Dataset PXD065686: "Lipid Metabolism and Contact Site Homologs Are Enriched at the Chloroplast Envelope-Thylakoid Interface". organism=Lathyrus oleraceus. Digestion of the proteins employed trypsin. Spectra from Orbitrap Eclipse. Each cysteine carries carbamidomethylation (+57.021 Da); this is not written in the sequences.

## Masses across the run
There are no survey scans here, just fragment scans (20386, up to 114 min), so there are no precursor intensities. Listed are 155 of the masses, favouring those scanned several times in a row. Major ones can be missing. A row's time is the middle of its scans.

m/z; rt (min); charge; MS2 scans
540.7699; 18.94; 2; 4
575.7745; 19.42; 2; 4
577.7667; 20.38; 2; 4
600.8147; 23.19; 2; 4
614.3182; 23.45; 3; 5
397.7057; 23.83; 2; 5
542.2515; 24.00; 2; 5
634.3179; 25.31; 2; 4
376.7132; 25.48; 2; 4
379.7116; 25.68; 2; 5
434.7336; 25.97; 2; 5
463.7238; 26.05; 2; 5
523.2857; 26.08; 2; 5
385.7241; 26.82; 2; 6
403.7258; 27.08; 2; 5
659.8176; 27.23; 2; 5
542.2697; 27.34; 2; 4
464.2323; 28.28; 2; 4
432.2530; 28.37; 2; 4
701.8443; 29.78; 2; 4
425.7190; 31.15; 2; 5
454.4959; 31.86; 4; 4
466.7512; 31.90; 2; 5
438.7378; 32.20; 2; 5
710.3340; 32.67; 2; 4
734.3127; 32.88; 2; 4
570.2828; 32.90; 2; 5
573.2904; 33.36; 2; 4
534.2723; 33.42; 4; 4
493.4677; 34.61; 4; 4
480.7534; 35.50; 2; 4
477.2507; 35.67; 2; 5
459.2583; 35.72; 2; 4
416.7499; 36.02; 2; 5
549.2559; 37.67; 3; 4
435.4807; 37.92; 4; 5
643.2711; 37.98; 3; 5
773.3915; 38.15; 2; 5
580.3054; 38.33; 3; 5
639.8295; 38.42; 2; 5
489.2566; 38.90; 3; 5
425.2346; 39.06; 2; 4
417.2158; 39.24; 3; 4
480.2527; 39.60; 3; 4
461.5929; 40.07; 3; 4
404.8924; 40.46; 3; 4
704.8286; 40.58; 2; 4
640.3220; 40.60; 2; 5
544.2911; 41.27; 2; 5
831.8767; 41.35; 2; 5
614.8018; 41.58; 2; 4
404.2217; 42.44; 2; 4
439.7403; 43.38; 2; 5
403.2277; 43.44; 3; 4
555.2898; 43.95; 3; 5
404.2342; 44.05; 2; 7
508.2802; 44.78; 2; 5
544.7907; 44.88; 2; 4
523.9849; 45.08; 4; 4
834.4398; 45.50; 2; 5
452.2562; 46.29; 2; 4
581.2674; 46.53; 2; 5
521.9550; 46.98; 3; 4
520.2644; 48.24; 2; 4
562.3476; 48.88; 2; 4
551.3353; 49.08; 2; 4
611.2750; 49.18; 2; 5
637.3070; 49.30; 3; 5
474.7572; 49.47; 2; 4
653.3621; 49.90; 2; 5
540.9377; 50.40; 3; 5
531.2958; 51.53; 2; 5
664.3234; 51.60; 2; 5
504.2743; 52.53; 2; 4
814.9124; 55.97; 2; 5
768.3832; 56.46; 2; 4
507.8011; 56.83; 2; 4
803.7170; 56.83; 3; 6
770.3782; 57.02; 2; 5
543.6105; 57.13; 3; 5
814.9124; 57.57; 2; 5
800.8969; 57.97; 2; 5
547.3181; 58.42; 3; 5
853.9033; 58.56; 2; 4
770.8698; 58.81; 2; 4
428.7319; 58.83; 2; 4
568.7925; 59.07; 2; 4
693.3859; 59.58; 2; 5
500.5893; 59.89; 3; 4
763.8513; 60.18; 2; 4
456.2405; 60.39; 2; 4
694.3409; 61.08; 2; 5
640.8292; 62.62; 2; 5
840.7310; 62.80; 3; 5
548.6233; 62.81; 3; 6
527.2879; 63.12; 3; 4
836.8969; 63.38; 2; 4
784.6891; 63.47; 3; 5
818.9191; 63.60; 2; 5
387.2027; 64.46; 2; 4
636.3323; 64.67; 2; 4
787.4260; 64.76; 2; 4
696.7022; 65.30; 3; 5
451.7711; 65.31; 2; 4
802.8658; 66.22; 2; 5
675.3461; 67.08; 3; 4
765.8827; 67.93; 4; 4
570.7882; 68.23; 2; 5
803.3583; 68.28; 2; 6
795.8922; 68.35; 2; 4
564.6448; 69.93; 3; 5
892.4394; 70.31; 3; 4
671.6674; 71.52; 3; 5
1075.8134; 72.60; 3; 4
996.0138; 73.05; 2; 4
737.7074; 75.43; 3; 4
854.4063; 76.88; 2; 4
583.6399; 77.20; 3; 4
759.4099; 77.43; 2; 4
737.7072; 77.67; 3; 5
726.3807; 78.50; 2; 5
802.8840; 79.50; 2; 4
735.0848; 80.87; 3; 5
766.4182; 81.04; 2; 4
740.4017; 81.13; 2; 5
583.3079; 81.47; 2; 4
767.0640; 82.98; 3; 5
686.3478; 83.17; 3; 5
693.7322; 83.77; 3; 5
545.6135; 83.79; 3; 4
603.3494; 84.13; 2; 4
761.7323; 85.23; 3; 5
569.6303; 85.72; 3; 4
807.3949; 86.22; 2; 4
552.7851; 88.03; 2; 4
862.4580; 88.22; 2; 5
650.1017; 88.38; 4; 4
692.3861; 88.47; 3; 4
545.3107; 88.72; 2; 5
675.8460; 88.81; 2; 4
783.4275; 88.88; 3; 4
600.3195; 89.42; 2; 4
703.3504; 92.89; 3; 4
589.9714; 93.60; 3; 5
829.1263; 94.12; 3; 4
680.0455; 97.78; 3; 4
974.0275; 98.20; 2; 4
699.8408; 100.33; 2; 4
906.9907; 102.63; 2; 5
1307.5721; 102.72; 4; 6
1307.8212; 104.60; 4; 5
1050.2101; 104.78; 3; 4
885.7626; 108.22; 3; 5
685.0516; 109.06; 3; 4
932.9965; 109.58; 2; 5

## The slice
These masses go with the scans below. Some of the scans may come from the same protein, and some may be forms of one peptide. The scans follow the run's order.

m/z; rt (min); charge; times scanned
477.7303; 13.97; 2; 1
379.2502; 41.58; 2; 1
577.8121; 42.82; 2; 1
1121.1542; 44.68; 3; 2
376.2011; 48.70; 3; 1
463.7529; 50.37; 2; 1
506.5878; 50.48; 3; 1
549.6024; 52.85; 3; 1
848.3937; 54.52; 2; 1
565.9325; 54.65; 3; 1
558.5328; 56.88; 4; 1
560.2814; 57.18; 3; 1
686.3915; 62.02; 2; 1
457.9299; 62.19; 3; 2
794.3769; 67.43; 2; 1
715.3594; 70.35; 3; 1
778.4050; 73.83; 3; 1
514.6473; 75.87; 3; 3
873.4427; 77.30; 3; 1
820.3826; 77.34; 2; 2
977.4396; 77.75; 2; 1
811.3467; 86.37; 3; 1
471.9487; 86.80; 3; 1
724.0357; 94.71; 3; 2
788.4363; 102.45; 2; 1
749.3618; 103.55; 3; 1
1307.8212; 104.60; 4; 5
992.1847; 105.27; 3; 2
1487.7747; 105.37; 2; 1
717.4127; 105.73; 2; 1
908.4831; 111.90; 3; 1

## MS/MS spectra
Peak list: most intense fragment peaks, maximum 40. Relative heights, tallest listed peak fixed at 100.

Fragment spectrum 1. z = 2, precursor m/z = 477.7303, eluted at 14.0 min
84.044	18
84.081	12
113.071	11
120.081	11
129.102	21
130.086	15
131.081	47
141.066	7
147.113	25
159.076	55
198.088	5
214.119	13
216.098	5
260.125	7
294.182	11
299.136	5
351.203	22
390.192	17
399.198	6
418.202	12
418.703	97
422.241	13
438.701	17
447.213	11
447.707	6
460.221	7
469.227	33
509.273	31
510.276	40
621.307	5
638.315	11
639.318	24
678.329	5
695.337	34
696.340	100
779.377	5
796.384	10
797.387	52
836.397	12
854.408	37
Best candidate: TGTGESAGFK (99%)
Source protein: PsbP domain-containing protein 3 (KIW84_050260, A0A9D4WJ57)
Fragment annotation:
84.044	18	E-18 immonium
84.081	12	K-17 immonium
113.071	11	?
120.081	11	F immonium
129.102	21	y(1)-18
130.086	15	y(1)-17
131.081	47	a(2)
141.066	7	b(2)-18
147.113	25	y(1)
159.076	55	b(2)
198.088	5	internal-GTG-18
214.119	13	?
216.098	5	internal-GTG
260.125	7	b(3)
294.182	11	y(2)
299.136	5	b(4)-18
351.203	22	y(3)
390.192	17	?
399.198	6	?
418.202	12	y(9)-18^2+
418.703	97	?
422.241	13	y(4)
438.701	17	?
447.213	11	?
447.707	6	?
460.221	7	?
469.227	33	?
509.273	31	y(5)
510.276	40	?
621.307	5	?
638.315	11	y(6)
639.318	24	?
678.329	5	?
695.337	34	y(7)
696.340	100	?
779.377	5	?
796.384	10	y(8)
797.387	52	?
836.397	12	?
854.408	37	?

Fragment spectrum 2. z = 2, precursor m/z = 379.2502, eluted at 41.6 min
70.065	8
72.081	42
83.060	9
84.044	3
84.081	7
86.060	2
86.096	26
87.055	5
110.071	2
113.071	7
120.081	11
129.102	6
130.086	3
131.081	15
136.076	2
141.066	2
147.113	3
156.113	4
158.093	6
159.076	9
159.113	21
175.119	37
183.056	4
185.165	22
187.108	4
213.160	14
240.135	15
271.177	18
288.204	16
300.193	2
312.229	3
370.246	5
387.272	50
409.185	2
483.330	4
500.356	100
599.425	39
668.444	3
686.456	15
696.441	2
Best candidate: ASVLVLR (99%)
Source protein: Cis-prenyltransferase (KIW84_033875, A0A9D4XXT6)
Fragment annotation:
70.065	8	?
72.081	42	V immonium
83.060	9	?
84.044	3	?
84.081	7	?
86.060	2	?
86.096	26	L/I immonium
87.055	5	?
110.071	2	?
113.071	7	?
120.081	11	?
129.102	6	?
130.086	3	?
131.081	15	a(2)
136.076	2	?
141.066	2	b(2)-18
147.113	3	?
156.113	4	?
158.093	6	y(1)-17
159.076	9	b(2)
159.113	21	internal-SV-28
175.119	37	y(1)
183.056	4	?
185.165	22	internal-VL-28
187.108	4	internal-SV
213.160	14	internal-VL
240.135	15	b(3)-18
271.177	18	y(2)-17
288.204	16	y(2)
300.193	2	internal-SVL
312.229	3	internal-VLV
370.246	5	precursor-18^2+
387.272	50	y(3)
409.185	2	?
483.330	4	y(4)-17
500.356	100	y(4)
599.425	39	y(5)
668.444	3	y(6)-18
686.456	15	y(6)
696.441	2	?

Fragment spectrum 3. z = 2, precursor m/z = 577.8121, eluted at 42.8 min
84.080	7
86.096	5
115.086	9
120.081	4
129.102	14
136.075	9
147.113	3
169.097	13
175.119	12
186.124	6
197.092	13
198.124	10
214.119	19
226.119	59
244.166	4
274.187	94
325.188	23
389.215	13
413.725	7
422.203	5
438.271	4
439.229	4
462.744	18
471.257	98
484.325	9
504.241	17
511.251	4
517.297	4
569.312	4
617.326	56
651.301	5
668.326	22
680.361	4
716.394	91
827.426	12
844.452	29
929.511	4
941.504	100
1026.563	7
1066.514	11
Best candidate: VNPQVIDDVR (99%)
Source protein: glycine--tRNA ligase (KIW84_046336, A0A9D5AVE3)
Fragment annotation:
84.080	7	?
86.096	5	L/I immonium
115.086	9	?
120.081	4	?
129.102	14	?
136.075	9	?
147.113	3	?
169.097	13	?
175.119	12	y(1)
186.124	6	a(2)
197.092	13	b(2)-17
198.124	10	internal-PQ-28
214.119	19	b(2)
226.119	59	internal-PQ
244.166	4	?
274.187	94	y(2)
325.188	23	internal-PQV
389.215	13	y(3)
413.725	7	y(7)-18^2+
422.203	5	b(4)-17
438.271	4	internal-PQVI
439.229	4	b(4)
462.744	18	y(8)-17^2+
471.257	98	y(8)^2+
484.325	9	?
504.241	17	y(4)
511.251	4	?
517.297	4	?
569.312	4	?
617.326	56	y(5)
651.301	5	?
668.326	22	internal-PQVIDD
680.361	4	?
716.394	91	y(6)
827.426	12	y(7)-17
844.452	29	y(7)
929.511	4	?
941.504	100	y(8)
1026.563	7	?
1066.514	11	?

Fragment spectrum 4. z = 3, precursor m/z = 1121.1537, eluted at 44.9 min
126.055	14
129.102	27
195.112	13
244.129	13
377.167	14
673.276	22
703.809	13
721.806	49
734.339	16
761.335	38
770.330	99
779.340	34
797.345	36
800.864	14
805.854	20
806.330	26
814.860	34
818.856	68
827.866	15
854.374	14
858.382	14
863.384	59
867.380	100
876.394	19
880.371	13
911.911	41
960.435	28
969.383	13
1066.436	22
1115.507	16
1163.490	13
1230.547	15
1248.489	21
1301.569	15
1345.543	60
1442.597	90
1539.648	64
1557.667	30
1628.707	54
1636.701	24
Best candidate: none found

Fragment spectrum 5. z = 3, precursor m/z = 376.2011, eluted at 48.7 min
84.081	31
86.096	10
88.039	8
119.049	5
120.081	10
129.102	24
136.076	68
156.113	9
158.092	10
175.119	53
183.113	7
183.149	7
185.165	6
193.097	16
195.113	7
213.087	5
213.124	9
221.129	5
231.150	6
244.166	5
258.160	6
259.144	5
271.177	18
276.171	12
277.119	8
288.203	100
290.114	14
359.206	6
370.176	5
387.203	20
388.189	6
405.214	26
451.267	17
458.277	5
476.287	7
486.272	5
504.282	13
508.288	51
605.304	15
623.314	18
Best candidate: KFEVDGYLR (99%)
Source protein: Protein SLOW GREEN 1, chloroplastic (KIW84_072198, A0A9D4ZX40)
Fragment annotation:
84.081	31	K-17 immonium
86.096	10	L/I immonium
88.039	8	D immonium
119.049	5	?
120.081	10	F immonium
129.102	24	?
136.076	68	Y immonium
156.113	9	?
158.092	10	y(1)-17
175.119	53	y(1)
183.113	7	?
183.149	7	?
185.165	6	?
193.097	16	?
195.113	7	?
213.087	5	?
213.124	9	?
221.129	5	?
231.150	6	?
244.166	5	?
258.160	6	b(2)-18
259.144	5	b(2)-17
271.177	18	y(2)-17
276.171	12	b(2)
277.119	8	internal-FE
288.203	100	y(2)
290.114	14	?
359.206	6	?
370.176	5	?
387.203	20	b(3)-18
388.189	6	b(3)-17
405.214	26	b(3)
451.267	17	y(3)
458.277	5	?
476.287	7	a(4)
486.272	5	b(4)-18
504.282	13	b(4)
508.288	51	y(4)
605.304	15	y(5)-18
623.314	18	y(5)

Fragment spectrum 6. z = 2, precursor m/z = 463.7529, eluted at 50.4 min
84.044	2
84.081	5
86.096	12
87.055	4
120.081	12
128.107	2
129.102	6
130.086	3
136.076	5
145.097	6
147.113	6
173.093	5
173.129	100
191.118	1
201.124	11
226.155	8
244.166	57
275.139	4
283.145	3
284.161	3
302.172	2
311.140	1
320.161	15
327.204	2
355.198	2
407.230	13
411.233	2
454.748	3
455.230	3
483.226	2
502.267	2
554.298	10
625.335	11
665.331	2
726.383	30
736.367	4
Best candidate: SLTAFYPK (99%)
Source protein: PsbP domain-containing protein 3 (KIW84_050260, A0A9D4WJ57)
Fragment annotation:
84.044	2	?
84.081	5	K-17 immonium
86.096	12	L/I immonium
87.055	4	?
120.081	12	F immonium
128.107	2	?
129.102	6	y(1)-18
130.086	3	y(1)-17
136.076	5	Y immonium
145.097	6	internal-TA-28
147.113	6	y(1)
173.093	5	internal-TA
173.129	100	a(2)
191.118	1	?
201.124	11	b(2)
226.155	8	y(2)-18
244.166	57	y(2)
275.139	4	?
283.145	3	internal-FY-28
284.161	3	b(3)-18
302.172	2	b(3)
311.140	1	internal-FY
320.161	15	internal-TAF
327.204	2	?
355.198	2	b(4)-18
407.230	13	y(3)
411.233	2	y(7)-18^2+
454.748	3	precursor-18^2+
455.230	3	?
483.226	2	internal-TAFY
502.267	2	b(5)-18
554.298	10	y(4)
625.335	11	y(5)
665.331	2	b(6)-18
726.383	30	y(6)
736.367	4	?

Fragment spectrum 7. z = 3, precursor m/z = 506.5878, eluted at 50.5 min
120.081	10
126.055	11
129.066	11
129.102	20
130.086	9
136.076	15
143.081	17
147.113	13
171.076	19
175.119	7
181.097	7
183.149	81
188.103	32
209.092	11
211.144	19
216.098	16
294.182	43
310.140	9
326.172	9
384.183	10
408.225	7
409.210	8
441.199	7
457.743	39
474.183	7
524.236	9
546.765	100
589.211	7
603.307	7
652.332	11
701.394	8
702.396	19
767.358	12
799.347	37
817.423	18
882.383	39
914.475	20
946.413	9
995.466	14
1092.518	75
Best candidate: NTPIPIDDKDDFK (99%)
Source protein: Sodium/pyruvate cotransporter bass2 (KIW84_041444, A0A9D5ALA9)
Fragment annotation:
120.081	10	F immonium
126.055	11	?
129.066	11	?
129.102	20	y(1)-18
130.086	9	y(1)-17
136.076	15	?
143.081	17	?
147.113	13	y(1)
171.076	19	?
175.119	7	?
181.097	7	?
183.149	81	internal-PI-28
188.103	32	a(2)
209.092	11	?
211.144	19	internal-PI
216.098	16	b(2)
294.182	43	y(2)
310.140	9	?
326.172	9	internal-PID
384.183	10	y(6)^2+
408.225	7	b(4)-18
409.210	8	y(3)
441.199	7	internal-PIDD
457.743	39	?
474.183	7	internal-DDKD
524.236	9	y(4)
546.765	100	y(9)^2+
589.211	7	?
603.307	7	y(10)^2+
652.332	11	y(5)
701.394	8	?
702.396	19	?
767.358	12	y(6)
799.347	37	?
817.423	18	?
882.383	39	y(7)
914.475	20	?
946.413	9	?
995.466	14	y(8)
1092.518	75	y(9)

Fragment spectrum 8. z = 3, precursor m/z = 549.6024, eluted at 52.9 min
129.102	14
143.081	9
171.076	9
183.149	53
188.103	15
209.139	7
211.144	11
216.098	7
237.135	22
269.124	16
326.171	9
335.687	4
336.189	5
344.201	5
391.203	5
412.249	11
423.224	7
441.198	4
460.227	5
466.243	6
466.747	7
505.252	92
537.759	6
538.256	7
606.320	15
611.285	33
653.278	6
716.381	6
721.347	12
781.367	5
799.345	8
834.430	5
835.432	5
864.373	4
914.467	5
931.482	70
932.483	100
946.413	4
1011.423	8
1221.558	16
Against scan 7, this peptide measures about 129.04 Da heavier. Shared peaks include that scan's b(2). Moved by the same mass: scan 7's y(2) to 423.224 (y(3) here), y(3) to 538.256 (y(4) here), y(4) to 653.278 (y(5) here), y(5) to 781.367 (y(6) here), y(7) to 1011.423 (y(8) here).
Best candidate: NTPIPIDDKDDFKE (99%)
Source protein: Sodium/pyruvate cotransporter bass2 (KIW84_041444, A0A9D5ALA9)
Fragment annotation:
129.102	14	?
143.081	9	?
171.076	9	?
183.149	53	?
188.103	15	a(2)
209.139	7	?
211.144	11	?
216.098	7	b(2)
237.135	22	?
269.124	16	?
326.171	9	?
335.687	4	?
336.189	5	?
344.201	5	?
391.203	5	?
412.249	11	?
423.224	7	y(3)
441.198	4	?
460.227	5	?
466.243	6	?
466.747	7	?
505.252	92	?
537.759	6	?
538.256	7	y(4)
606.320	15	?
611.285	33	y(10)^2+
653.278	6	y(5)
716.381	6	?
721.347	12	?
781.367	5	y(6)
799.345	8	?
834.430	5	?
835.432	5	?
864.373	4	?
914.467	5	?
931.482	70	?
932.483	100	?
946.413	4	?
1011.423	8	y(8)
1221.558	16	y(10)

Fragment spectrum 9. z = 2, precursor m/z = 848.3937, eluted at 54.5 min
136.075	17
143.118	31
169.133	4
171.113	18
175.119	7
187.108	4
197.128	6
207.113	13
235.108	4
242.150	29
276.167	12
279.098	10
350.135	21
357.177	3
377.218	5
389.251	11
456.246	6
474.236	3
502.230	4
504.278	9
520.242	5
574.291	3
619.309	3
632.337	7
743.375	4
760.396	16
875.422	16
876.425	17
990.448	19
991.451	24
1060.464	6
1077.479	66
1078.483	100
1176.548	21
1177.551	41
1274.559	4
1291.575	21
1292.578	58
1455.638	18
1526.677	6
Best candidate: GLAYDVSDDQQDITR (99%)
Source protein: a variant or close relative of Ribulose bisphosphate carboxylase/oxygenase activase, chloroplastic (KIW84_053606, A0A9D5AH20)
Fragment annotation:
136.075	17	Y immonium
143.118	31	a(2)
169.133	4	?
171.113	18	b(2)
175.119	7	y(1)
187.108	4	internal-VS
197.128	6	?
207.113	13	internal-AY-28
235.108	4	internal-AY
242.150	29	b(3)
276.167	12	y(2)
279.098	10	internal-YD
350.135	21	internal-AYD
357.177	3	internal-QDI
377.218	5	?
389.251	11	y(3)
456.246	6	?
474.236	3	?
502.230	4	b(5)-18
504.278	9	y(4)
520.242	5	b(5)
574.291	3	?
619.309	3	b(6)
632.337	7	y(5)
743.375	4	y(6)-17
760.396	16	y(6)
875.422	16	y(7)
876.425	17	y(7) M+1
990.448	19	y(8)
991.451	24	?
1060.464	6	y(9)-17
1077.479	66	y(9)
1078.483	100	?
1176.548	21	y(10)
1177.551	41	?
1274.559	4	y(11)-17
1291.575	21	y(11)
1292.578	58	?
1455.638	18	?
1526.677	6	?

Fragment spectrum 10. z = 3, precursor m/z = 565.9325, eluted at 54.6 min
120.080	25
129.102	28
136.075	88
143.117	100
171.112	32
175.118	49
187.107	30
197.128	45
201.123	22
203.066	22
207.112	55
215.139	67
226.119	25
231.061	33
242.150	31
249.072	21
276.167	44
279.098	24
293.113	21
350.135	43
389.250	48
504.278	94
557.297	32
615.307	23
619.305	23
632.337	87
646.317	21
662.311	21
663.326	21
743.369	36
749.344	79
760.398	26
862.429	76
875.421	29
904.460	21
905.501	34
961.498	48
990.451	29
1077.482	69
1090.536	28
The same neutral mass as scan 9, at another charge and at about the same time. The peaks in common include scan 9's y(2), y(3), y(4), y(5), y(6), y(7), y(8) and y(9).
Best candidate: GLAYDVSDDQQDITR (99%)
Source protein: a variant or close relative of Ribulose bisphosphate carboxylase/oxygenase activase, chloroplastic (KIW84_053606, A0A9D5AH20)
Fragment annotation:
120.080	25	?
129.102	28	?
136.075	88	Y immonium
143.117	100	a(2)
171.112	32	b(2)
175.118	49	y(1)
187.107	30	internal-VS
197.128	45	internal-IT-18
201.123	22	?
203.066	22	internal-SD
207.112	55	?
215.139	67	internal-IT
226.119	25	?
231.061	33	internal-DD
242.150	31	b(3)
249.072	21	?
276.167	44	y(2)
279.098	24	internal-YD
293.113	21	?
350.135	43	internal-AYD
389.250	48	y(3)
504.278	94	y(4)
557.297	32	?
615.307	23	y(5)-17
619.305	23	b(6)
632.337	87	y(5)
646.317	21	?
662.311	21	?
663.326	21	?
743.369	36	y(6)-17
749.344	79	?
760.398	26	y(6)
862.429	76	?
875.421	29	y(7)
904.460	21	?
905.501	34	?
961.498	48	?
990.451	29	y(8)
1077.482	69	y(9)
1090.536	28	?

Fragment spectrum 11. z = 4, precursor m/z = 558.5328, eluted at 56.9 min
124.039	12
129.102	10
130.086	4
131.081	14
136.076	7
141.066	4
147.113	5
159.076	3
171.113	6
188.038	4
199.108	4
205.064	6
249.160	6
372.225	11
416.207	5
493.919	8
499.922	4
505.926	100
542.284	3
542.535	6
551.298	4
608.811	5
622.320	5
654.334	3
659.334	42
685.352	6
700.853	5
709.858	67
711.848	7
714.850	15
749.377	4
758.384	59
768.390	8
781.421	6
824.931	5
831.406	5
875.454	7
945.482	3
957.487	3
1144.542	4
Best candidate: GM(ox)IYTLLDKNDEAKEQFAK as its M+1 isotope (90%)
Source protein: Protein SLOW GREEN 1, chloroplastic (KIW84_072198, A0A9D4ZX40)
Fragment annotation:
124.039	12	?
129.102	10	y(1)-18
130.086	4	y(1)-17
131.081	14	?
136.076	7	Y immonium
141.066	4	b(2)-64
147.113	5	y(1)
159.076	3	?
171.113	6	?
188.038	4	?
199.108	4	?
205.064	6	b(2)
249.160	6	?
372.225	11	?
416.207	5	?
493.919	8	?
499.922	4	?
505.926	100	?
542.284	3	precursor-64^4+
542.535	6	precursor-64^4+ M+1
551.298	4	?
608.811	5	?
622.320	5	y(5)
654.334	3	y(11)^2+
659.334	42	?
685.352	6	?
700.853	5	?
709.858	67	?
711.848	7	y(12)^2+
714.850	15	?
749.377	4	?
758.384	59	?
768.390	8	y(13)^2+
781.421	6	?
824.931	5	y(14)^2+
831.406	5	?
875.454	7	y(15)^2+
945.482	3	?
957.487	3	?
1144.542	4	?

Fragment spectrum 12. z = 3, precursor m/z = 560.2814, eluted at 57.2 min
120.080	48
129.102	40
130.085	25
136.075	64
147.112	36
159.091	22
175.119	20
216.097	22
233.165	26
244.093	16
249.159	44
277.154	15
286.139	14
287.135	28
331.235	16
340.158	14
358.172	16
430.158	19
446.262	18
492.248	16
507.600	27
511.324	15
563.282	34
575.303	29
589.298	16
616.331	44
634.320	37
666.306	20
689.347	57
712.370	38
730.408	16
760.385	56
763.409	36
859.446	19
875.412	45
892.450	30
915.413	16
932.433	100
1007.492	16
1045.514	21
Best candidate: YLSQAALGDANEDAIK (99%)
Source protein: a variant or close relative of Ribulose bisphosphate carboxylase/oxygenase activase, chloroplastic (KIW84_053606, A0A9D5AH20)
Fragment annotation:
120.080	48	?
129.102	40	y(1)-18
130.085	25	y(1)-17
136.075	64	Y immonium
147.112	36	y(1)
159.091	22	?
175.119	20	?
216.097	22	internal-SQ
233.165	26	?
244.093	16	internal-NE
249.159	44	a(2)
277.154	15	b(2)
286.139	14	internal-LGD
287.135	28	internal-SQA
331.235	16	y(3)
340.158	14	?
358.172	16	internal-SQAA
430.158	19	internal-DANE
446.262	18	y(4)
492.248	16	b(4)
507.600	27	?
511.324	15	?
563.282	34	b(5)
575.303	29	y(5)
589.298	16	?
616.331	44	?
634.320	37	b(6)
666.306	20	?
689.347	57	y(6)
712.370	38	?
730.408	16	?
760.385	56	y(7)
763.409	36	?
859.446	19	?
875.412	45	y(8)
892.450	30	?
915.413	16	y(9)-17
932.433	100	y(9)
1007.492	16	?
1045.514	21	y(10)

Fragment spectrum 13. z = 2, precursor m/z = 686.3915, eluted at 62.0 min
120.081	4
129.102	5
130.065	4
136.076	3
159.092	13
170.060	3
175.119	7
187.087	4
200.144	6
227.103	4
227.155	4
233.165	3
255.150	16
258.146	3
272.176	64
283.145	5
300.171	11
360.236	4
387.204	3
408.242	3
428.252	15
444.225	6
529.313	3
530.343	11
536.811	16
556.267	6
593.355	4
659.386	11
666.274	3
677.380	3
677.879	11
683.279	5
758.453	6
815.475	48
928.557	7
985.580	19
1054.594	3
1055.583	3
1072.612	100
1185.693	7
Best candidate: WISGIGVEGIGKR (99%)
Source protein: Ribulose bisphosphate carboxylase/oxygenase activase, chloroplastic (KIW84_053606, A0A9D5AH20)
Fragment annotation:
120.081	4	?
129.102	5	?
130.065	4	?
136.076	3	?
159.092	13	W immonium
170.060	3	?
175.119	7	y(1)
187.087	4	?
200.144	6	?
227.103	4	?
227.155	4	?
233.165	3	?
255.150	16	?
258.146	3	internal-ISG
272.176	64	a(2)
283.145	5	?
300.171	11	b(2)
360.236	4	y(3)
387.204	3	b(3)
408.242	3	y(8)^2+
428.252	15	?
444.225	6	b(4)
529.313	3	?
530.343	11	y(5)
536.811	16	y(11)^2+
556.267	6	?
593.355	4	y(12)^2+
659.386	11	y(6)
666.274	3	?
677.380	3	precursor-18^2+
677.879	11	precursor-17^2+
683.279	5	?
758.453	6	y(7)
815.475	48	y(8)
928.557	7	y(9)
985.580	19	y(10)
1054.594	3	y(11)-18
1055.583	3	y(11)-17
1072.612	100	y(11)
1185.693	7	y(12)

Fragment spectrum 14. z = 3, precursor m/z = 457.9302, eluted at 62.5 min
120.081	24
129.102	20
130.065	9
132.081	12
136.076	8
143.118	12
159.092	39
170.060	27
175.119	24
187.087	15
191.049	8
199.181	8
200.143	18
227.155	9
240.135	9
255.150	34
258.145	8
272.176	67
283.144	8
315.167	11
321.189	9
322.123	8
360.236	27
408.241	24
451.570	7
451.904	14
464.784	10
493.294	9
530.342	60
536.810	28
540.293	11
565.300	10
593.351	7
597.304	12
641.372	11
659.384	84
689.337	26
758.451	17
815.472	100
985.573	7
The same neutral mass as scan 13, in a different charge state and at about the same time. The peaks in common include that scan's y(5), y(6), y(7), y(8), y(8)^2+, y(10), y(11)^2+ and y(12)^2+.
Best candidate: WISGIGVEGIGKR (99%)
Source protein: Ribulose bisphosphate carboxylase/oxygenase activase, chloroplastic (KIW84_053606, A0A9D5AH20)
Fragment annotation:
120.081	24	?
129.102	20	?
130.065	9	?
132.081	12	?
136.076	8	?
143.118	12	?
159.092	39	W immonium
170.060	27	?
175.119	24	y(1)
187.087	15	?
191.049	8	?
199.181	8	?
200.143	18	?
227.155	9	?
240.135	9	internal-ISG-18
255.150	34	?
258.145	8	internal-ISG
272.176	67	a(2)
283.144	8	?
315.167	11	internal-SGIG
321.189	9	y(6)-18^2+
322.123	8	?
360.236	27	y(3)
408.241	24	y(8)^2+
451.570	7	?
451.904	14	?
464.784	10	y(9)^2+
493.294	9	y(10)^2+
530.342	60	y(5)
536.810	28	y(11)^2+
540.293	11	?
565.300	10	?
593.351	7	y(12)^2+
597.304	12	?
641.372	11	y(6)-18
659.384	84	y(6)
689.337	26	?
758.451	17	y(7)
815.472	100	y(8)
985.573	7	y(10)

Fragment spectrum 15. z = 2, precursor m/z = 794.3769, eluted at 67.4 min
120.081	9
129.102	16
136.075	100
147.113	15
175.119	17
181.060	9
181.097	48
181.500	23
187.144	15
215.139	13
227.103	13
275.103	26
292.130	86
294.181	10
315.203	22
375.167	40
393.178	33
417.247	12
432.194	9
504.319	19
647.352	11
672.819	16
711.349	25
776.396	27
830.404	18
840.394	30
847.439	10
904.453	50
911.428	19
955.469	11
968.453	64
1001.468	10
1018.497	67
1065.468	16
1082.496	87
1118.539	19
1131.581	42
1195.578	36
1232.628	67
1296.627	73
Best candidate: YQTLNGAEFM(ox)LER (99%)
Source protein: Cis-prenyltransferase (KIW84_033875, A0A9D4XXT6)
Fragment annotation:
120.081	9	F immonium
129.102	16	?
136.075	100	Y immonium
147.113	15	?
175.119	17	y(1)
181.060	9	?
181.097	48	?
181.500	23	?
187.144	15	internal-TL-28
215.139	13	internal-TL
227.103	13	?
275.103	26	b(2)-17
292.130	86	b(2)
294.181	10	?
315.203	22	?
375.167	40	b(3)-18
393.178	33	b(3)
417.247	12	y(3)
432.194	9	?
504.319	19	?
647.352	11	y(5)-64
672.819	16	?
711.349	25	y(5)
776.396	27	y(6)-64
830.404	18	?
840.394	30	y(6)
847.439	10	?
904.453	50	y(8)-64
911.428	19	y(7)
955.469	11	?
968.453	64	y(8)
1001.468	10	?
1018.497	67	y(9)-64
1065.468	16	y(9)-17
1082.496	87	y(9)
1118.539	19	?
1131.581	42	y(10)-64
1195.578	36	y(10)
1232.628	67	y(11)-64
1296.627	73	y(11)

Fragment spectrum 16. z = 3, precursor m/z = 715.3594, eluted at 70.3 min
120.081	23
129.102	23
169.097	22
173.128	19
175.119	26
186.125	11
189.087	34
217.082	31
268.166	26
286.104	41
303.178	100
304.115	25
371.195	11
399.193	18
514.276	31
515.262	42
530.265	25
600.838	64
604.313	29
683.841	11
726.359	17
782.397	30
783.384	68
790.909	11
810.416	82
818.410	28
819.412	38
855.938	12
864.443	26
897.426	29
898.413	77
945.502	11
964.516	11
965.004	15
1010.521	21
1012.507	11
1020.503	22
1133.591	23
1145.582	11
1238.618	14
Best candidate: unidentified

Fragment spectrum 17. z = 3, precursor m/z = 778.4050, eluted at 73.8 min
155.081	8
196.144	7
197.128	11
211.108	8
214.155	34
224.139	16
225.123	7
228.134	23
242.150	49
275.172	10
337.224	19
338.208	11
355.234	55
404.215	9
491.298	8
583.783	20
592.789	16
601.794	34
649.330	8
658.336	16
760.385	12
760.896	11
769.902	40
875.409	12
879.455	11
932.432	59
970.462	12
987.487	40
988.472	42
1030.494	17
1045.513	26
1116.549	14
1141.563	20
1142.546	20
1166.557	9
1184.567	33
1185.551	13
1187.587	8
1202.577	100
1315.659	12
Against scan 12, the neutral mass is about 654.37 Da heavier. Recurring here: scan 12's y(7), y(8), y(9) and y(10).
Best candidate: VQLADKYLSQAALGDANEDAIK (90%)
Source protein: a variant or close relative of Ribulose bisphosphate carboxylase/oxygenase activase, chloroplastic (KIW84_053606, A0A9D5AH20)
Fragment annotation:
155.081	8	?
196.144	7	?
197.128	11	?
211.108	8	b(2)-17
214.155	34	?
224.139	16	?
225.123	7	?
228.134	23	b(2)
242.150	49	internal-ALG
275.172	10	?
337.224	19	?
338.208	11	?
355.234	55	?
404.215	9	?
491.298	8	?
583.783	20	?
592.789	16	?
601.794	34	?
649.330	8	y(13)-18^2+
658.336	16	y(13)^2+
760.385	12	y(7)
760.896	11	?
769.902	40	?
875.409	12	y(8)
879.455	11	?
932.432	59	y(9)
970.462	12	?
987.487	40	?
988.472	42	y(19)-17^2+
1030.494	17	?
1045.513	26	y(10)
1116.549	14	y(11)
1141.563	20	?
1142.546	20	?
1166.557	9	?
1184.567	33	?
1185.551	13	?
1187.587	8	y(12)
1202.577	100	?
1315.659	12	y(13)

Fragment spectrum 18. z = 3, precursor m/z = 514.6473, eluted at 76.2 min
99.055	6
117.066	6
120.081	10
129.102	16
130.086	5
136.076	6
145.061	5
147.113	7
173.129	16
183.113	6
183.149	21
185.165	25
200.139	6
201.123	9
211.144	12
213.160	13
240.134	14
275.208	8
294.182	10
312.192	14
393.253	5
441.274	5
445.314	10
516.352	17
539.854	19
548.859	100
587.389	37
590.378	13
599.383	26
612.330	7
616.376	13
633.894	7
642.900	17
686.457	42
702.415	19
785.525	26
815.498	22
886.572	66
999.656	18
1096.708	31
Best candidate: GSLSTPLTVVAAGLKK (99%)
Source protein: Uncharacterized protein (KIW84_076842, A0A9D4VZA9)
Fragment annotation:
99.055	6	?
117.066	6	a(2)
120.081	10	?
129.102	16	y(1)-18
130.086	5	y(1)-17
136.076	6	?
145.061	5	b(2)
147.113	7	y(1)
173.129	16	internal-SL-28
183.113	6	internal-SL-18
183.149	21	internal-PL-28
185.165	25	?
200.139	6	?
201.123	9	internal-SL
211.144	12	internal-PL
213.160	13	?
240.134	14	b(3)-18
275.208	8	y(2)
294.182	10	internal-TPL-18
312.192	14	internal-TPL
393.253	5	?
441.274	5	?
445.314	10	y(4)
516.352	17	y(5)
539.854	19	y(11)-18^2+
548.859	100	y(11)^2+
587.389	37	y(6)
590.378	13	y(12)-18^2+
599.383	26	y(12)^2+
612.330	7	?
616.376	13	?
633.894	7	y(13)-18^2+
642.900	17	y(13)^2+
686.457	42	y(7)
702.415	19	?
785.525	26	y(8)
815.498	22	?
886.572	66	y(9)
999.656	18	y(10)
1096.708	31	y(11)

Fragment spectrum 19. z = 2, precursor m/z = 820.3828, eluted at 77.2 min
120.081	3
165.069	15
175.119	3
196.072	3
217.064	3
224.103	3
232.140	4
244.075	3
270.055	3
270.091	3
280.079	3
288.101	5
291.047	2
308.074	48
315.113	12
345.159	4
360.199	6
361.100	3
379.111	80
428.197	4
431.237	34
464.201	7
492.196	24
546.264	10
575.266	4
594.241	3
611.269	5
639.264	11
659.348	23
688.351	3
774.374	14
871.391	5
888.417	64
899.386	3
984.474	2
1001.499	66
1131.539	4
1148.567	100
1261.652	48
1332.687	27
Best candidate: M(ox)CALFINDLDAGAGR (99%)
Source protein: Ribulose bisphosphate carboxylase/oxygenase activase, chloroplastic (KIW84_053606, A0A9D5AH20)
Fragment annotation:
120.081	3	F immonium
165.069	15	?
175.119	3	y(1)
196.072	3	?
217.064	3	?
224.103	3	?
232.140	4	y(2)
244.075	3	b(2)-64
270.055	3	?
270.091	3	?
280.079	3	a(2)
288.101	5	?
291.047	2	?
308.074	48	b(2)
315.113	12	b(3)-64
345.159	4	internal-CAL
360.199	6	y(4)
361.100	3	b(3)-18
379.111	80	b(3)
428.197	4	b(4)-64
431.237	34	y(5)
464.201	7	a(4)
492.196	24	b(4)
546.264	10	y(6)
575.266	4	b(5)-64
594.241	3	?
611.269	5	a(5)
639.264	11	b(5)
659.348	23	y(7)
688.351	3	b(6)-64
774.374	14	y(8)
871.391	5	y(9)-17
888.417	64	y(9)
899.386	3	?
984.474	2	y(10)-17
1001.499	66	y(10)
1131.539	4	y(11)-17
1148.567	100	y(11)
1261.652	48	y(12)
1332.687	27	y(13)

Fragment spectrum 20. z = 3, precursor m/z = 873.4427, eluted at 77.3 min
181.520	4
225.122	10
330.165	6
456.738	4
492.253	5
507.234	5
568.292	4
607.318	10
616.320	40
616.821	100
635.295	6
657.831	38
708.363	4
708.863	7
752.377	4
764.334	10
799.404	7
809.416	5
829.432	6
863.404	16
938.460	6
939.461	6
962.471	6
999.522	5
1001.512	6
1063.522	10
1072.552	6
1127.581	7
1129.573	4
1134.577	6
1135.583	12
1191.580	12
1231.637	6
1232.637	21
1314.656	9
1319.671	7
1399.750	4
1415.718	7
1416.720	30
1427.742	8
Best candidate: RGTPFAAQTAAGNAIQTVVEQGM(ox)QR (99%)
Source protein: Small ribosomal subunit protein uS11c (rps11, P06587)
Fragment annotation:
181.520	4	?
225.122	10	?
330.165	6	?
456.738	4	b(9)-18^2+
492.253	5	b(10)-18^2+
507.234	5	y(4)
568.292	4	?
607.318	10	?
616.320	40	?
616.821	100	?
635.295	6	y(5)
657.831	38	b(14)^2+
708.363	4	?
708.863	7	?
752.377	4	?
764.334	10	y(6)
799.404	7	y(7)-64
809.416	5	?
829.432	6	b(8)
863.404	16	y(7)
938.460	6	?
939.461	6	?
962.471	6	y(8)
999.522	5	y(9)-64
1001.512	6	b(10)
1063.522	10	y(9)
1072.552	6	b(11)
1127.581	7	y(10)-64
1129.573	4	b(12)
1134.577	6	?
1135.583	12	?
1191.580	12	y(10)
1231.637	6	?
1232.637	21	?
1314.656	9	b(14)
1319.671	7	?
1399.750	4	a(15)
1415.718	7	?
1416.720	30	?
1427.742	8	b(15)

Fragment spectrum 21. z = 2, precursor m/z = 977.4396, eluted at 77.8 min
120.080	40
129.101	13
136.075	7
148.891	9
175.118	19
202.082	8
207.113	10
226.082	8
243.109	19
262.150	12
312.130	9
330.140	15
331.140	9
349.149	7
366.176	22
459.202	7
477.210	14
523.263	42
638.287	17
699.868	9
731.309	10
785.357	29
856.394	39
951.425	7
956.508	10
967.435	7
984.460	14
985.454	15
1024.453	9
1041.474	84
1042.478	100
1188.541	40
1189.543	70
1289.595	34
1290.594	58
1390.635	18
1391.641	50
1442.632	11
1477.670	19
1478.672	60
Best candidate: FSNQSTTFGQAFDNFSR (99%)
Source protein: Uncharacterized protein (KIW84_056913, A0A9D4WZK9)
Fragment annotation:
120.080	40	F immonium
129.101	13	?
136.075	7	?
148.891	9	?
175.118	19	y(1)
202.082	8	internal-SN
207.113	10	a(2)
226.082	8	?
243.109	19	internal-NQ
262.150	12	y(2)
312.130	9	internal-SNQ-18
330.140	15	internal-SNQ
331.140	9	b(3)-18
349.149	7	b(3)
366.176	22	?
459.202	7	b(4)-18
477.210	14	b(4)
523.263	42	y(4)
638.287	17	y(5)
699.868	9	?
731.309	10	?
785.357	29	y(6)
856.394	39	y(7)
951.425	7	?
956.508	10	?
967.435	7	y(8)-17
984.460	14	y(8)
985.454	15	?
1024.453	9	y(9)-17
1041.474	84	y(9)
1042.478	100	y(9) M+1
1188.541	40	y(10)
1189.543	70	?
1289.595	34	y(11)
1290.594	58	?
1390.635	18	y(12)
1391.641	50	?
1442.632	11	?
1477.670	19	y(13)
1478.672	60	?

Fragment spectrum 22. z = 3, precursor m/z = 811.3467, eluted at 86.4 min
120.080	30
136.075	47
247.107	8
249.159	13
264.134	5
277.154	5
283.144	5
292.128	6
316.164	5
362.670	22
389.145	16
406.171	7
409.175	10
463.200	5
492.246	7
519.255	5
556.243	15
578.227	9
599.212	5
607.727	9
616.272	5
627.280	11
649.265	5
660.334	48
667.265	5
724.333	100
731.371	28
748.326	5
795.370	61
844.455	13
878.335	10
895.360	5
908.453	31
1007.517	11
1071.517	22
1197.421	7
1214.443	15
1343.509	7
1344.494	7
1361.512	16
Best candidate: QYNLDNMM(diox)DGFYIAPAFM(ox)DK (50%) or QYNLDNM(diox)MDGFYIAPAFM(ox)DK (35%)
Source protein: a variant or close relative of Ribulose bisphosphate carboxylase/oxygenase activase, chloroplastic (KIW84_053606, A0A9D5AH20)
Fragment annotation (first sequence):
120.080	30	F immonium
136.075	47	Y immonium
247.107	8	?
249.159	13	internal-YI-28
264.134	5	a(2)
277.154	5	internal-YI
283.144	5	?
292.128	6	b(2)
316.164	5	internal-PAF
362.670	22	y(6)^2+
389.145	16	b(3)-17
406.171	7	b(3)
409.175	10	y(3)
463.200	5	internal-PAFM(ox)
492.246	7	y(4)-64
519.255	5	b(4)
556.243	15	y(4)
578.227	9	internal-PAFM(ox)D
599.212	5	?
607.727	9	?
616.272	5	b(5)-18
627.280	11	y(5)
649.265	5	?
660.334	48	y(6)-64
667.265	5	?
724.333	100	y(6)
731.371	28	y(7)-64
748.326	5	b(6)
795.370	61	y(7)
844.455	13	y(8)-64
878.335	10	?
895.360	5	?
908.453	31	y(8)
1007.517	11	y(9)-64
1071.517	22	y(9)
1197.421	7	b(10)-17
1214.443	15	b(10)
1343.509	7	b(11)-18
1344.494	7	b(11)-17
1361.512	16	b(11)

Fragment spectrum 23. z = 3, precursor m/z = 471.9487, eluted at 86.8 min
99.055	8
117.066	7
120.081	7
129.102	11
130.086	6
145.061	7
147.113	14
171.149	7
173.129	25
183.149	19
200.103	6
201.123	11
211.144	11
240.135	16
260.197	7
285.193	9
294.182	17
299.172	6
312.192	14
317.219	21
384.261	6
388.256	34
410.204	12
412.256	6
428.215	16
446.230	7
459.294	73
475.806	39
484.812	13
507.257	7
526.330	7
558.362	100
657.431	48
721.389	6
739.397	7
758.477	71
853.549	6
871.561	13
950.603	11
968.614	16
Against scan 18, the neutral mass is about 128.10 Da lighter. The peaks in common include scan 18's b(2) and y(1). Shifted by that mass: that scan's y(4) to 317.219 (y(3) here), y(5) to 388.256 (y(4) here), y(6) to 459.294 (y(5) here), y(7) to 558.362 (y(6) here), y(8) to 657.431 (y(7) here).
Best candidate: GSLSTPLTVVAAGLK (99%)
Source protein: Uncharacterized protein (KIW84_076842, A0A9D4VZA9)
Fragment annotation:
99.055	8	?
117.066	7	a(2)
120.081	7	?
129.102	11	y(1)-18
130.086	6	y(1)-17
145.061	7	b(2)
147.113	14	y(1)
171.149	7	?
173.129	25	internal-SL-28
183.149	19	internal-PL-28
200.103	6	internal-AAG
201.123	11	internal-SL
211.144	11	internal-PL
240.135	16	b(3)-18
260.197	7	y(2)
285.193	9	?
294.182	17	internal-TPL-18
299.172	6	internal-VAAG
312.192	14	internal-TPL
317.219	21	y(3)
384.261	6	?
388.256	34	y(4)
410.204	12	?
412.256	6	?
428.215	16	b(5)-18
446.230	7	b(5)
459.294	73	y(5)
475.806	39	y(10)-18^2+
484.812	13	y(10)^2+
507.257	7	?
526.330	7	y(11)-18^2+
558.362	100	y(6)
657.431	48	y(7)
721.389	6	?
739.397	7	b(8)-18
758.477	71	y(8)
853.549	6	y(9)-18
871.561	13	y(9)
950.603	11	y(10)-18
968.614	16	y(10)

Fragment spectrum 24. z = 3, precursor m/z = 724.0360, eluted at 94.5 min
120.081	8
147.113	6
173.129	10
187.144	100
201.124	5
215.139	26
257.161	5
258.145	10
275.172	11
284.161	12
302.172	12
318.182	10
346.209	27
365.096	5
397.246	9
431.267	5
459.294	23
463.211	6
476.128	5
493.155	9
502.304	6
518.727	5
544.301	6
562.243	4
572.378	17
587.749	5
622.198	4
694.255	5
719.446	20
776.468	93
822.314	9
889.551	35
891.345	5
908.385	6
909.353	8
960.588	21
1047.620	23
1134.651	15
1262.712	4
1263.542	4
Best candidate: TISIECGM(ox)QSSALGFLLAQK (99%)
Source protein: Sodium/pyruvate cotransporter bass2 (KIW84_041444, A0A9D5ALA9)
Fragment annotation:
120.081	8	F immonium
147.113	6	y(1)
173.129	10	internal-IS-28
187.144	100	a(2)
201.124	5	internal-IS
215.139	26	b(2)
257.161	5	y(2)-18
258.145	10	y(2)-17
275.172	11	y(2)
284.161	12	b(3)-18
302.172	12	b(3)
318.182	10	internal-LGF
346.209	27	y(3)
365.096	5	internal-CGM(ox)
397.246	9	b(4)-18
431.267	5	internal-LGFL
459.294	23	y(4)
463.211	6	?
476.128	5	?
493.155	9	internal-CGM(ox)Q
502.304	6	?
518.727	5	?
544.301	6	b(5)
562.243	4	?
572.378	17	y(5)
587.749	5	?
622.198	4	?
694.255	5	?
719.446	20	y(6)
776.468	93	y(7)
822.314	9	?
889.551	35	y(8)
891.345	5	?
908.385	6	b(8)
909.353	8	?
960.588	21	y(9)
1047.620	23	y(10)
1134.651	15	y(11)
1262.712	4	y(12)
1263.542	4	b(12)-18

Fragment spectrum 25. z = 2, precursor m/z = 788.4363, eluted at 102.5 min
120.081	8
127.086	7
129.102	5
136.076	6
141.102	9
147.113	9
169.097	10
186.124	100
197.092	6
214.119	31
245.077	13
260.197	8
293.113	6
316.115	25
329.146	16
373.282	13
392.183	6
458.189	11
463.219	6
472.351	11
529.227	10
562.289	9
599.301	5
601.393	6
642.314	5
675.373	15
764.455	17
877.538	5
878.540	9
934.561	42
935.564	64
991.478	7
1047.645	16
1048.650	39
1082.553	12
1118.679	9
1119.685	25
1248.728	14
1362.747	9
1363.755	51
Best candidate: NVDEALGIYEVLIK (99%)
Source protein: Protein SLOW GREEN 1, chloroplastic (KIW84_072198, A0A9D4ZX40)
Fragment annotation:
120.081	8	?
127.086	7	?
129.102	5	y(1)-18
136.076	6	Y immonium
141.102	9	?
147.113	9	y(1)
169.097	10	?
186.124	100	a(2)
197.092	6	b(2)-17
214.119	31	b(2)
245.077	13	internal-DE
260.197	8	y(2)
293.113	6	internal-YE
316.115	25	internal-DEA
329.146	16	b(3)
373.282	13	y(3)
392.183	6	internal-YEV
458.189	11	b(4)
463.219	6	internal-GIYE
472.351	11	y(4)
529.227	10	b(5)
562.289	9	?
599.301	5	?
601.393	6	y(5)
642.314	5	b(6)
675.373	15	?
764.455	17	y(6)
877.538	5	y(7)
878.540	9	?
934.561	42	y(8)
935.564	64	?
991.478	7	?
1047.645	16	y(9)
1048.650	39	?
1082.553	12	?
1118.679	9	y(10)
1119.685	25	?
1248.728	14	?
1362.747	9	y(12)
1363.755	51	?

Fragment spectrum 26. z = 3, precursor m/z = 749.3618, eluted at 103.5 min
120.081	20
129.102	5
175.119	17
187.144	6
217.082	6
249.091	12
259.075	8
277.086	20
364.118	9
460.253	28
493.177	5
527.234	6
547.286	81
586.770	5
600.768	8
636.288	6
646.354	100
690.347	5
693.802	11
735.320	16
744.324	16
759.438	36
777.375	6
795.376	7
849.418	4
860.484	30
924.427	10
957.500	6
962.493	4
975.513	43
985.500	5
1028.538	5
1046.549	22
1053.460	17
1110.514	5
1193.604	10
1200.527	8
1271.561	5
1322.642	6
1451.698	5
Best candidate: M(ox)ESFGKVEEFADTLVSGLDR (99%)
Source protein: PsbP domain-containing protein 3 (KIW84_050260, A0A9D4WJ57)
Fragment annotation:
120.081	20	F immonium
129.102	5	?
175.119	17	y(1)
187.144	6	?
217.082	6	internal-ES
249.091	12	a(2)
259.075	8	b(2)-18
277.086	20	b(2)
364.118	9	b(3)
460.253	28	y(4)
493.177	5	b(4)-18
527.234	6	b(9)^2+
547.286	81	y(5)
586.770	5	?
600.768	8	b(10)^2+
636.288	6	b(11)^2+
646.354	100	y(6)
690.347	5	?
693.802	11	b(12)^2+
735.320	16	b(13)-18^2+
744.324	16	b(13)^2+
759.438	36	y(7)
777.375	6	?
795.376	7	b(7)
849.418	4	?
860.484	30	y(8)
924.427	10	?
957.500	6	y(9)-18
962.493	4	?
975.513	43	y(9)
985.500	5	y(18)^2+
1028.538	5	y(10)-18
1046.549	22	y(10)
1053.460	17	b(9)
1110.514	5	?
1193.604	10	?
1200.527	8	b(10)
1271.561	5	b(11)
1322.642	6	?
1451.698	5	y(13)

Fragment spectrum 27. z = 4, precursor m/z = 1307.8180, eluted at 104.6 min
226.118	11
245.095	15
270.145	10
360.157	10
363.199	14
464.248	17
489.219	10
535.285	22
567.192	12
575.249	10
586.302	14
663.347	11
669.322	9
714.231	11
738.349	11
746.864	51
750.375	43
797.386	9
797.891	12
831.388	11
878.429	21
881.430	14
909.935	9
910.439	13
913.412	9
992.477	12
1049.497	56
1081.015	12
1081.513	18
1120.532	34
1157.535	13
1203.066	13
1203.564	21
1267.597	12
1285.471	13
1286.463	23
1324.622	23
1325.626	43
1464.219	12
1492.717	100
Best candidate: no confident match

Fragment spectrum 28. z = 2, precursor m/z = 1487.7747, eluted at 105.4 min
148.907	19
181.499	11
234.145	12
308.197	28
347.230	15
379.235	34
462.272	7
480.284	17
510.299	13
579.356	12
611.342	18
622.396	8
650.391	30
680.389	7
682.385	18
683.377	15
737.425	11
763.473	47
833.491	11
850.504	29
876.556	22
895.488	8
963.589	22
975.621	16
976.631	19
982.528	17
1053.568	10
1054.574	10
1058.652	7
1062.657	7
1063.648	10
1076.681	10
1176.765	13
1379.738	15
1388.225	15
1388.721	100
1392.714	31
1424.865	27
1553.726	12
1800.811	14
Best candidate: LSPPLATGLILVSCCPGGQASNVATYISK (99%)
Source protein: Sodium/pyruvate cotransporter bass2 (KIW84_041444, A0A9D5ALA9)
Fragment annotation:
148.907	19	?
181.499	11	?
234.145	12	y(2)
308.197	28	internal-PPL
347.230	15	y(3)
379.235	34	internal-PPLA
462.272	7	?
480.284	17	internal-PPLAT
510.299	13	y(4)
579.356	12	b(6)
611.342	18	y(5)
622.396	8	?
650.391	30	?
680.389	7	b(7)
682.385	18	y(6)
683.377	15	?
737.425	11	b(8)
763.473	47	?
833.491	11	?
850.504	29	b(9)
876.556	22	?
895.488	8	y(8)
963.589	22	b(10)
975.621	16	?
976.631	19	?
982.528	17	y(9)
1053.568	10	y(10)
1054.574	10	y(10) M+1
1058.652	7	b(11)-18
1062.657	7	?
1063.648	10	?
1076.681	10	b(11)
1176.765	13	?
1379.738	15	?
1388.225	15	?
1388.721	100	?
1392.714	31	y(14)
1424.865	27	?
1553.726	12	?
1800.811	14	?

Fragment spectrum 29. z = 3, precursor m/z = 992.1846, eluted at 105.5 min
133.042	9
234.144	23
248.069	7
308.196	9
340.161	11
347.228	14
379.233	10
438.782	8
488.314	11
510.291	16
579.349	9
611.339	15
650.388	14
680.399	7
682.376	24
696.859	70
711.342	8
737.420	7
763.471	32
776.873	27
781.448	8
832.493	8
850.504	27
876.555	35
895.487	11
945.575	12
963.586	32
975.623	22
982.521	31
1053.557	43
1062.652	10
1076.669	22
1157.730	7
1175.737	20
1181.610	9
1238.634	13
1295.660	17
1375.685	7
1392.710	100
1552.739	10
The same neutral mass as scan 28, at another charge and at about the same time. The peaks in common include that scan's y(3), y(4), y(5), y(6), y(8), y(9), y(10) and y(14).
Best candidate: LSPPLATGLILVSCCPGGQASNVATYISK (99%)
Source protein: Sodium/pyruvate cotransporter bass2 (KIW84_041444, A0A9D5ALA9)
Fragment annotation:
133.042	9	C(cam) immonium
234.144	23	y(2)
248.069	7	internal-SC
308.196	9	internal-PPL
340.161	11	internal-PGGQ
347.228	14	y(3)
379.233	10	internal-PPLA
438.782	8	?
488.314	11	?
510.291	16	y(4)
579.349	9	b(6)
611.339	15	y(5)
650.388	14	?
680.399	7	b(7)
682.376	24	y(6)
696.859	70	y(14)^2+
711.342	8	?
737.420	7	b(8)
763.471	32	?
776.873	27	y(15)^2+
781.448	8	y(7)
832.493	8	b(9)-18
850.504	27	b(9)
876.555	35	?
895.487	11	y(8)
945.575	12	b(10)-18
963.586	32	b(10)
975.623	22	?
982.521	31	y(9)
1053.557	43	y(10)
1062.652	10	?
1076.669	22	b(11)
1157.730	7	b(12)-18
1175.737	20	b(12)
1181.610	9	y(11)
1238.634	13	y(12)
1295.660	17	y(13)
1375.685	7	y(14)-17
1392.710	100	y(14)
1552.739	10	y(15)

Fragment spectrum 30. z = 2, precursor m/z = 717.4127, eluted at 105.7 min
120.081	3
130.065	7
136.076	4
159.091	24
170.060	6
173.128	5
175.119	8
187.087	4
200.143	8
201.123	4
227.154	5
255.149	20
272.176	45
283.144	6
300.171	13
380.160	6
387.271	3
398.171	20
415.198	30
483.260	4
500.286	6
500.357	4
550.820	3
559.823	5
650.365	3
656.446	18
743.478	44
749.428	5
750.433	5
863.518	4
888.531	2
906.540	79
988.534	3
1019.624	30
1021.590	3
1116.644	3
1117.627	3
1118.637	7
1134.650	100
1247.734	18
Best candidate: WLDIYSGVLLVR (99%)
Source protein: Uncharacterized protein (KIW84_076842, A0A9D4VZA9)
Fragment annotation:
120.081	3	?
130.065	7	?
136.076	4	Y immonium
159.091	24	W immonium
170.060	6	?
173.128	5	?
175.119	8	y(1)
187.087	4	?
200.143	8	?
201.123	4	?
227.154	5	?
255.149	20	?
272.176	45	a(2)
283.144	6	?
300.171	13	b(2)
380.160	6	?
387.271	3	y(3)
398.171	20	?
415.198	30	b(3)
483.260	4	?
500.286	6	?
500.357	4	y(4)
550.820	3	?
559.823	5	?
650.365	3	?
656.446	18	y(6)
743.478	44	y(7)
749.428	5	?
750.433	5	?
863.518	4	?
888.531	2	y(8)-18
906.540	79	y(8)
988.534	3	?
1019.624	30	y(9)
1021.590	3	?
1116.644	3	y(10)-18
1117.627	3	y(10)-17
1118.637	7	?
1134.650	100	y(10)
1247.734	18	y(11)

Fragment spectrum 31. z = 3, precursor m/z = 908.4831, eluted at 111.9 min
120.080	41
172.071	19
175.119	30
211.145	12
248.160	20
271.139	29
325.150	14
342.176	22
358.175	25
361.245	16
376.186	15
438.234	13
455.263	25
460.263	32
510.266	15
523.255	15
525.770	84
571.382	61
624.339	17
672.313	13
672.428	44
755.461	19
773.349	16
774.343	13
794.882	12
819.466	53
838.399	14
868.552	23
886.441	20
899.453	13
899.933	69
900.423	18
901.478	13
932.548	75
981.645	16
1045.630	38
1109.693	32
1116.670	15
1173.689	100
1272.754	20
Best candidate: GNVALSVLM(ox)TTCSTVGAIIM(ox)TPLLTK (99%)
Source protein: Sodium/pyruvate cotransporter bass2 (KIW84_041444, A0A9D5ALA9)
Fragment annotation:
120.080	41	?
172.071	19	b(2)
175.119	30	?
211.145	12	internal-PL
248.160	20	y(2)
271.139	29	b(3)
325.150	14	b(4)-17
342.176	22	b(4)
358.175	25	?
361.245	16	y(3)
376.186	15	?
438.234	13	b(5)-17
455.263	25	b(5)
460.263	32	?
510.266	15	?
523.255	15	?
525.770	84	?
571.382	61	y(5)
624.339	17	b(7)-17
672.313	13	?
672.428	44	y(6)
755.461	19	y(7)-64
773.349	16	?
774.343	13	?
794.882	12	?
819.466	53	y(7)
838.399	14	?
868.552	23	y(8)-64
886.441	20	?
899.453	13	?
899.933	69	?
900.423	18	?
901.478	13	b(9)
932.548	75	y(8)
981.645	16	?
1045.630	38	y(9)
1109.693	32	y(11)-64
1116.670	15	y(10)
1173.689	100	y(11)
1272.754	20	y(12)

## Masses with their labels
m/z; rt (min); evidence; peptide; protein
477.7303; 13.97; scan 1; TGTGESAGFK; PsbP domain-containing protein 3 (A0A9D4WJ57)
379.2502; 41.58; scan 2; ASVLVLR; Cis-prenyltransferase (A0A9D4XXT6)
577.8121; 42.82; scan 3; VNPQVIDDVR; glycine--tRNA ligase (A0A9D5AVE3)
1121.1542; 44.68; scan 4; unlabelled; -
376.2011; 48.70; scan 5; KFEVDGYLR; Protein SLOW GREEN 1, chloroplastic (A0A9D4ZX40)
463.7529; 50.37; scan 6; SLTAFYPK; PsbP domain-containing protein 3 (A0A9D4WJ57)
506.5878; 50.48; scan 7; NTPIPIDDKDDFK; Sodium/pyruvate cotransporter bass2 (A0A9D5ALA9)
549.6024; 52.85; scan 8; NTPIPIDDKDDFKE; Sodium/pyruvate cotransporter bass2 (A0A9D5ALA9)
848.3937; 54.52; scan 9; GLAYDVSDDQQDITR; a variant or close relative of Ribulose bisphosphate carboxylase/oxygenase activase, chloroplastic (A0A9D5AH20)
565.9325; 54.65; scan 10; GLAYDVSDDQQDITR; a variant or close relative of Ribulose bisphosphate carboxylase/oxygenase activase, chloroplastic (A0A9D5AH20)
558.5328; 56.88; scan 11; GM(ox)IYTLLDKNDEAKEQFAK as its M+1 isotope; Protein SLOW GREEN 1, chloroplastic (A0A9D4ZX40)
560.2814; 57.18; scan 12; YLSQAALGDANEDAIK; a variant or close relative of Ribulose bisphosphate carboxylase/oxygenase activase, chloroplastic (A0A9D5AH20)
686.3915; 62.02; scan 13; WISGIGVEGIGKR; Ribulose bisphosphate carboxylase/oxygenase activase, chloroplastic (A0A9D5AH20)
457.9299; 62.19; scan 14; WISGIGVEGIGKR; Ribulose bisphosphate carboxylase/oxygenase activase, chloroplastic (A0A9D5AH20)
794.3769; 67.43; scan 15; YQTLNGAEFM(ox)LER; Cis-prenyltransferase (A0A9D4XXT6)
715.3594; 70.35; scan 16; unlabelled; -
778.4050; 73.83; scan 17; VQLADKYLSQAALGDANEDAIK; a variant or close relative of Ribulose bisphosphate carboxylase/oxygenase activase, chloroplastic (A0A9D5AH20)
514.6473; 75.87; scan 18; GSLSTPLTVVAAGLKK; Uncharacterized protein (A0A9D4VZA9)
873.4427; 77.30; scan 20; RGTPFAAQTAAGNAIQTVVEQGM(ox)QR; rps11
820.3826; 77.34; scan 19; M(ox)CALFINDLDAGAGR; Ribulose bisphosphate carboxylase/oxygenase activase, chloroplastic (A0A9D5AH20)
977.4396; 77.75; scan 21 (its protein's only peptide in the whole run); FSNQSTTFGQAFDNFSR; Uncharacterized protein (A0A9D4WZK9) (rests on one peptide)
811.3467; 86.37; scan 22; QYNLDNMM(diox)DGFYIAPAFM(ox)DK (site uncertain); a variant or close relative of Ribulose bisphosphate carboxylase/oxygenase activase, chloroplastic (A0A9D5AH20)
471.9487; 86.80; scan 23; GSLSTPLTVVAAGLK; Uncharacterized protein (A0A9D4VZA9)
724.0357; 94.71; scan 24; TISIECGM(ox)QSSALGFLLAQK; Sodium/pyruvate cotransporter bass2 (A0A9D5ALA9)
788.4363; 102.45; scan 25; NVDEALGIYEVLIK; Protein SLOW GREEN 1, chloroplastic (A0A9D4ZX40)
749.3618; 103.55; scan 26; M(ox)ESFGKVEEFADTLVSGLDR; PsbP domain-containing protein 3 (A0A9D4WJ57)
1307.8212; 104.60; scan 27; unlabelled; -
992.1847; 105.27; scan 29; LSPPLATGLILVSCCPGGQASNVATYISK; Sodium/pyruvate cotransporter bass2 (A0A9D5ALA9)
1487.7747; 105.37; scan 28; LSPPLATGLILVSCCPGGQASNVATYISK; Sodium/pyruvate cotransporter bass2 (A0A9D5ALA9)
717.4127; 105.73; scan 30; WLDIYSGVLLVR; Uncharacterized protein (A0A9D4VZA9)
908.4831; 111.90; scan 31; GNVALSVLM(ox)TTCSTVGAIIM(ox)TPLLTK; Sodium/pyruvate cotransporter bass2 (A0A9D5ALA9)

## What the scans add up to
- Scans 1, 6 and 26: 3 peptides of PsbP domain-containing protein 3 (KIW84_050260, A0A9D4WJ57). These scans cover residues 103-120 and 141-160 of its 243 residues.
- Scans 2 and 15: 2 peptides of Cis-prenyltransferase (KIW84_033875, A0A9D4XXT6). These scans cover residues 210-222 and 231-237 of its 295 residues.
- Scans 5, 11 and 25: 3 peptides of Protein SLOW GREEN 1, chloroplastic (KIW84_072198, A0A9D4ZX40). These scans cover residues 268-281, 294-312 and 320-328 of its 342 residues.
- Scans 7, 8, 24, 28, 29 and 31: 5 peptides of Sodium/pyruvate cotransporter bass2 (KIW84_041444, A0A9D5ALA9). These scans cover residues 192-246, 353-372 and 403-416 of its 416 residues.
- Scans 9, 10, 12, 13, 14, 17, 19 and 22: 6 peptides of Ribulose bisphosphate carboxylase/oxygenase activase, chloroplastic (KIW84_053606, A0A9D5AH20) or of its close relatives.
- Scans 18, 23 and 30: 3 peptides of Uncharacterized protein (KIW84_076842, A0A9D4VZA9). These scans cover residues 127-154 of its 217 residues.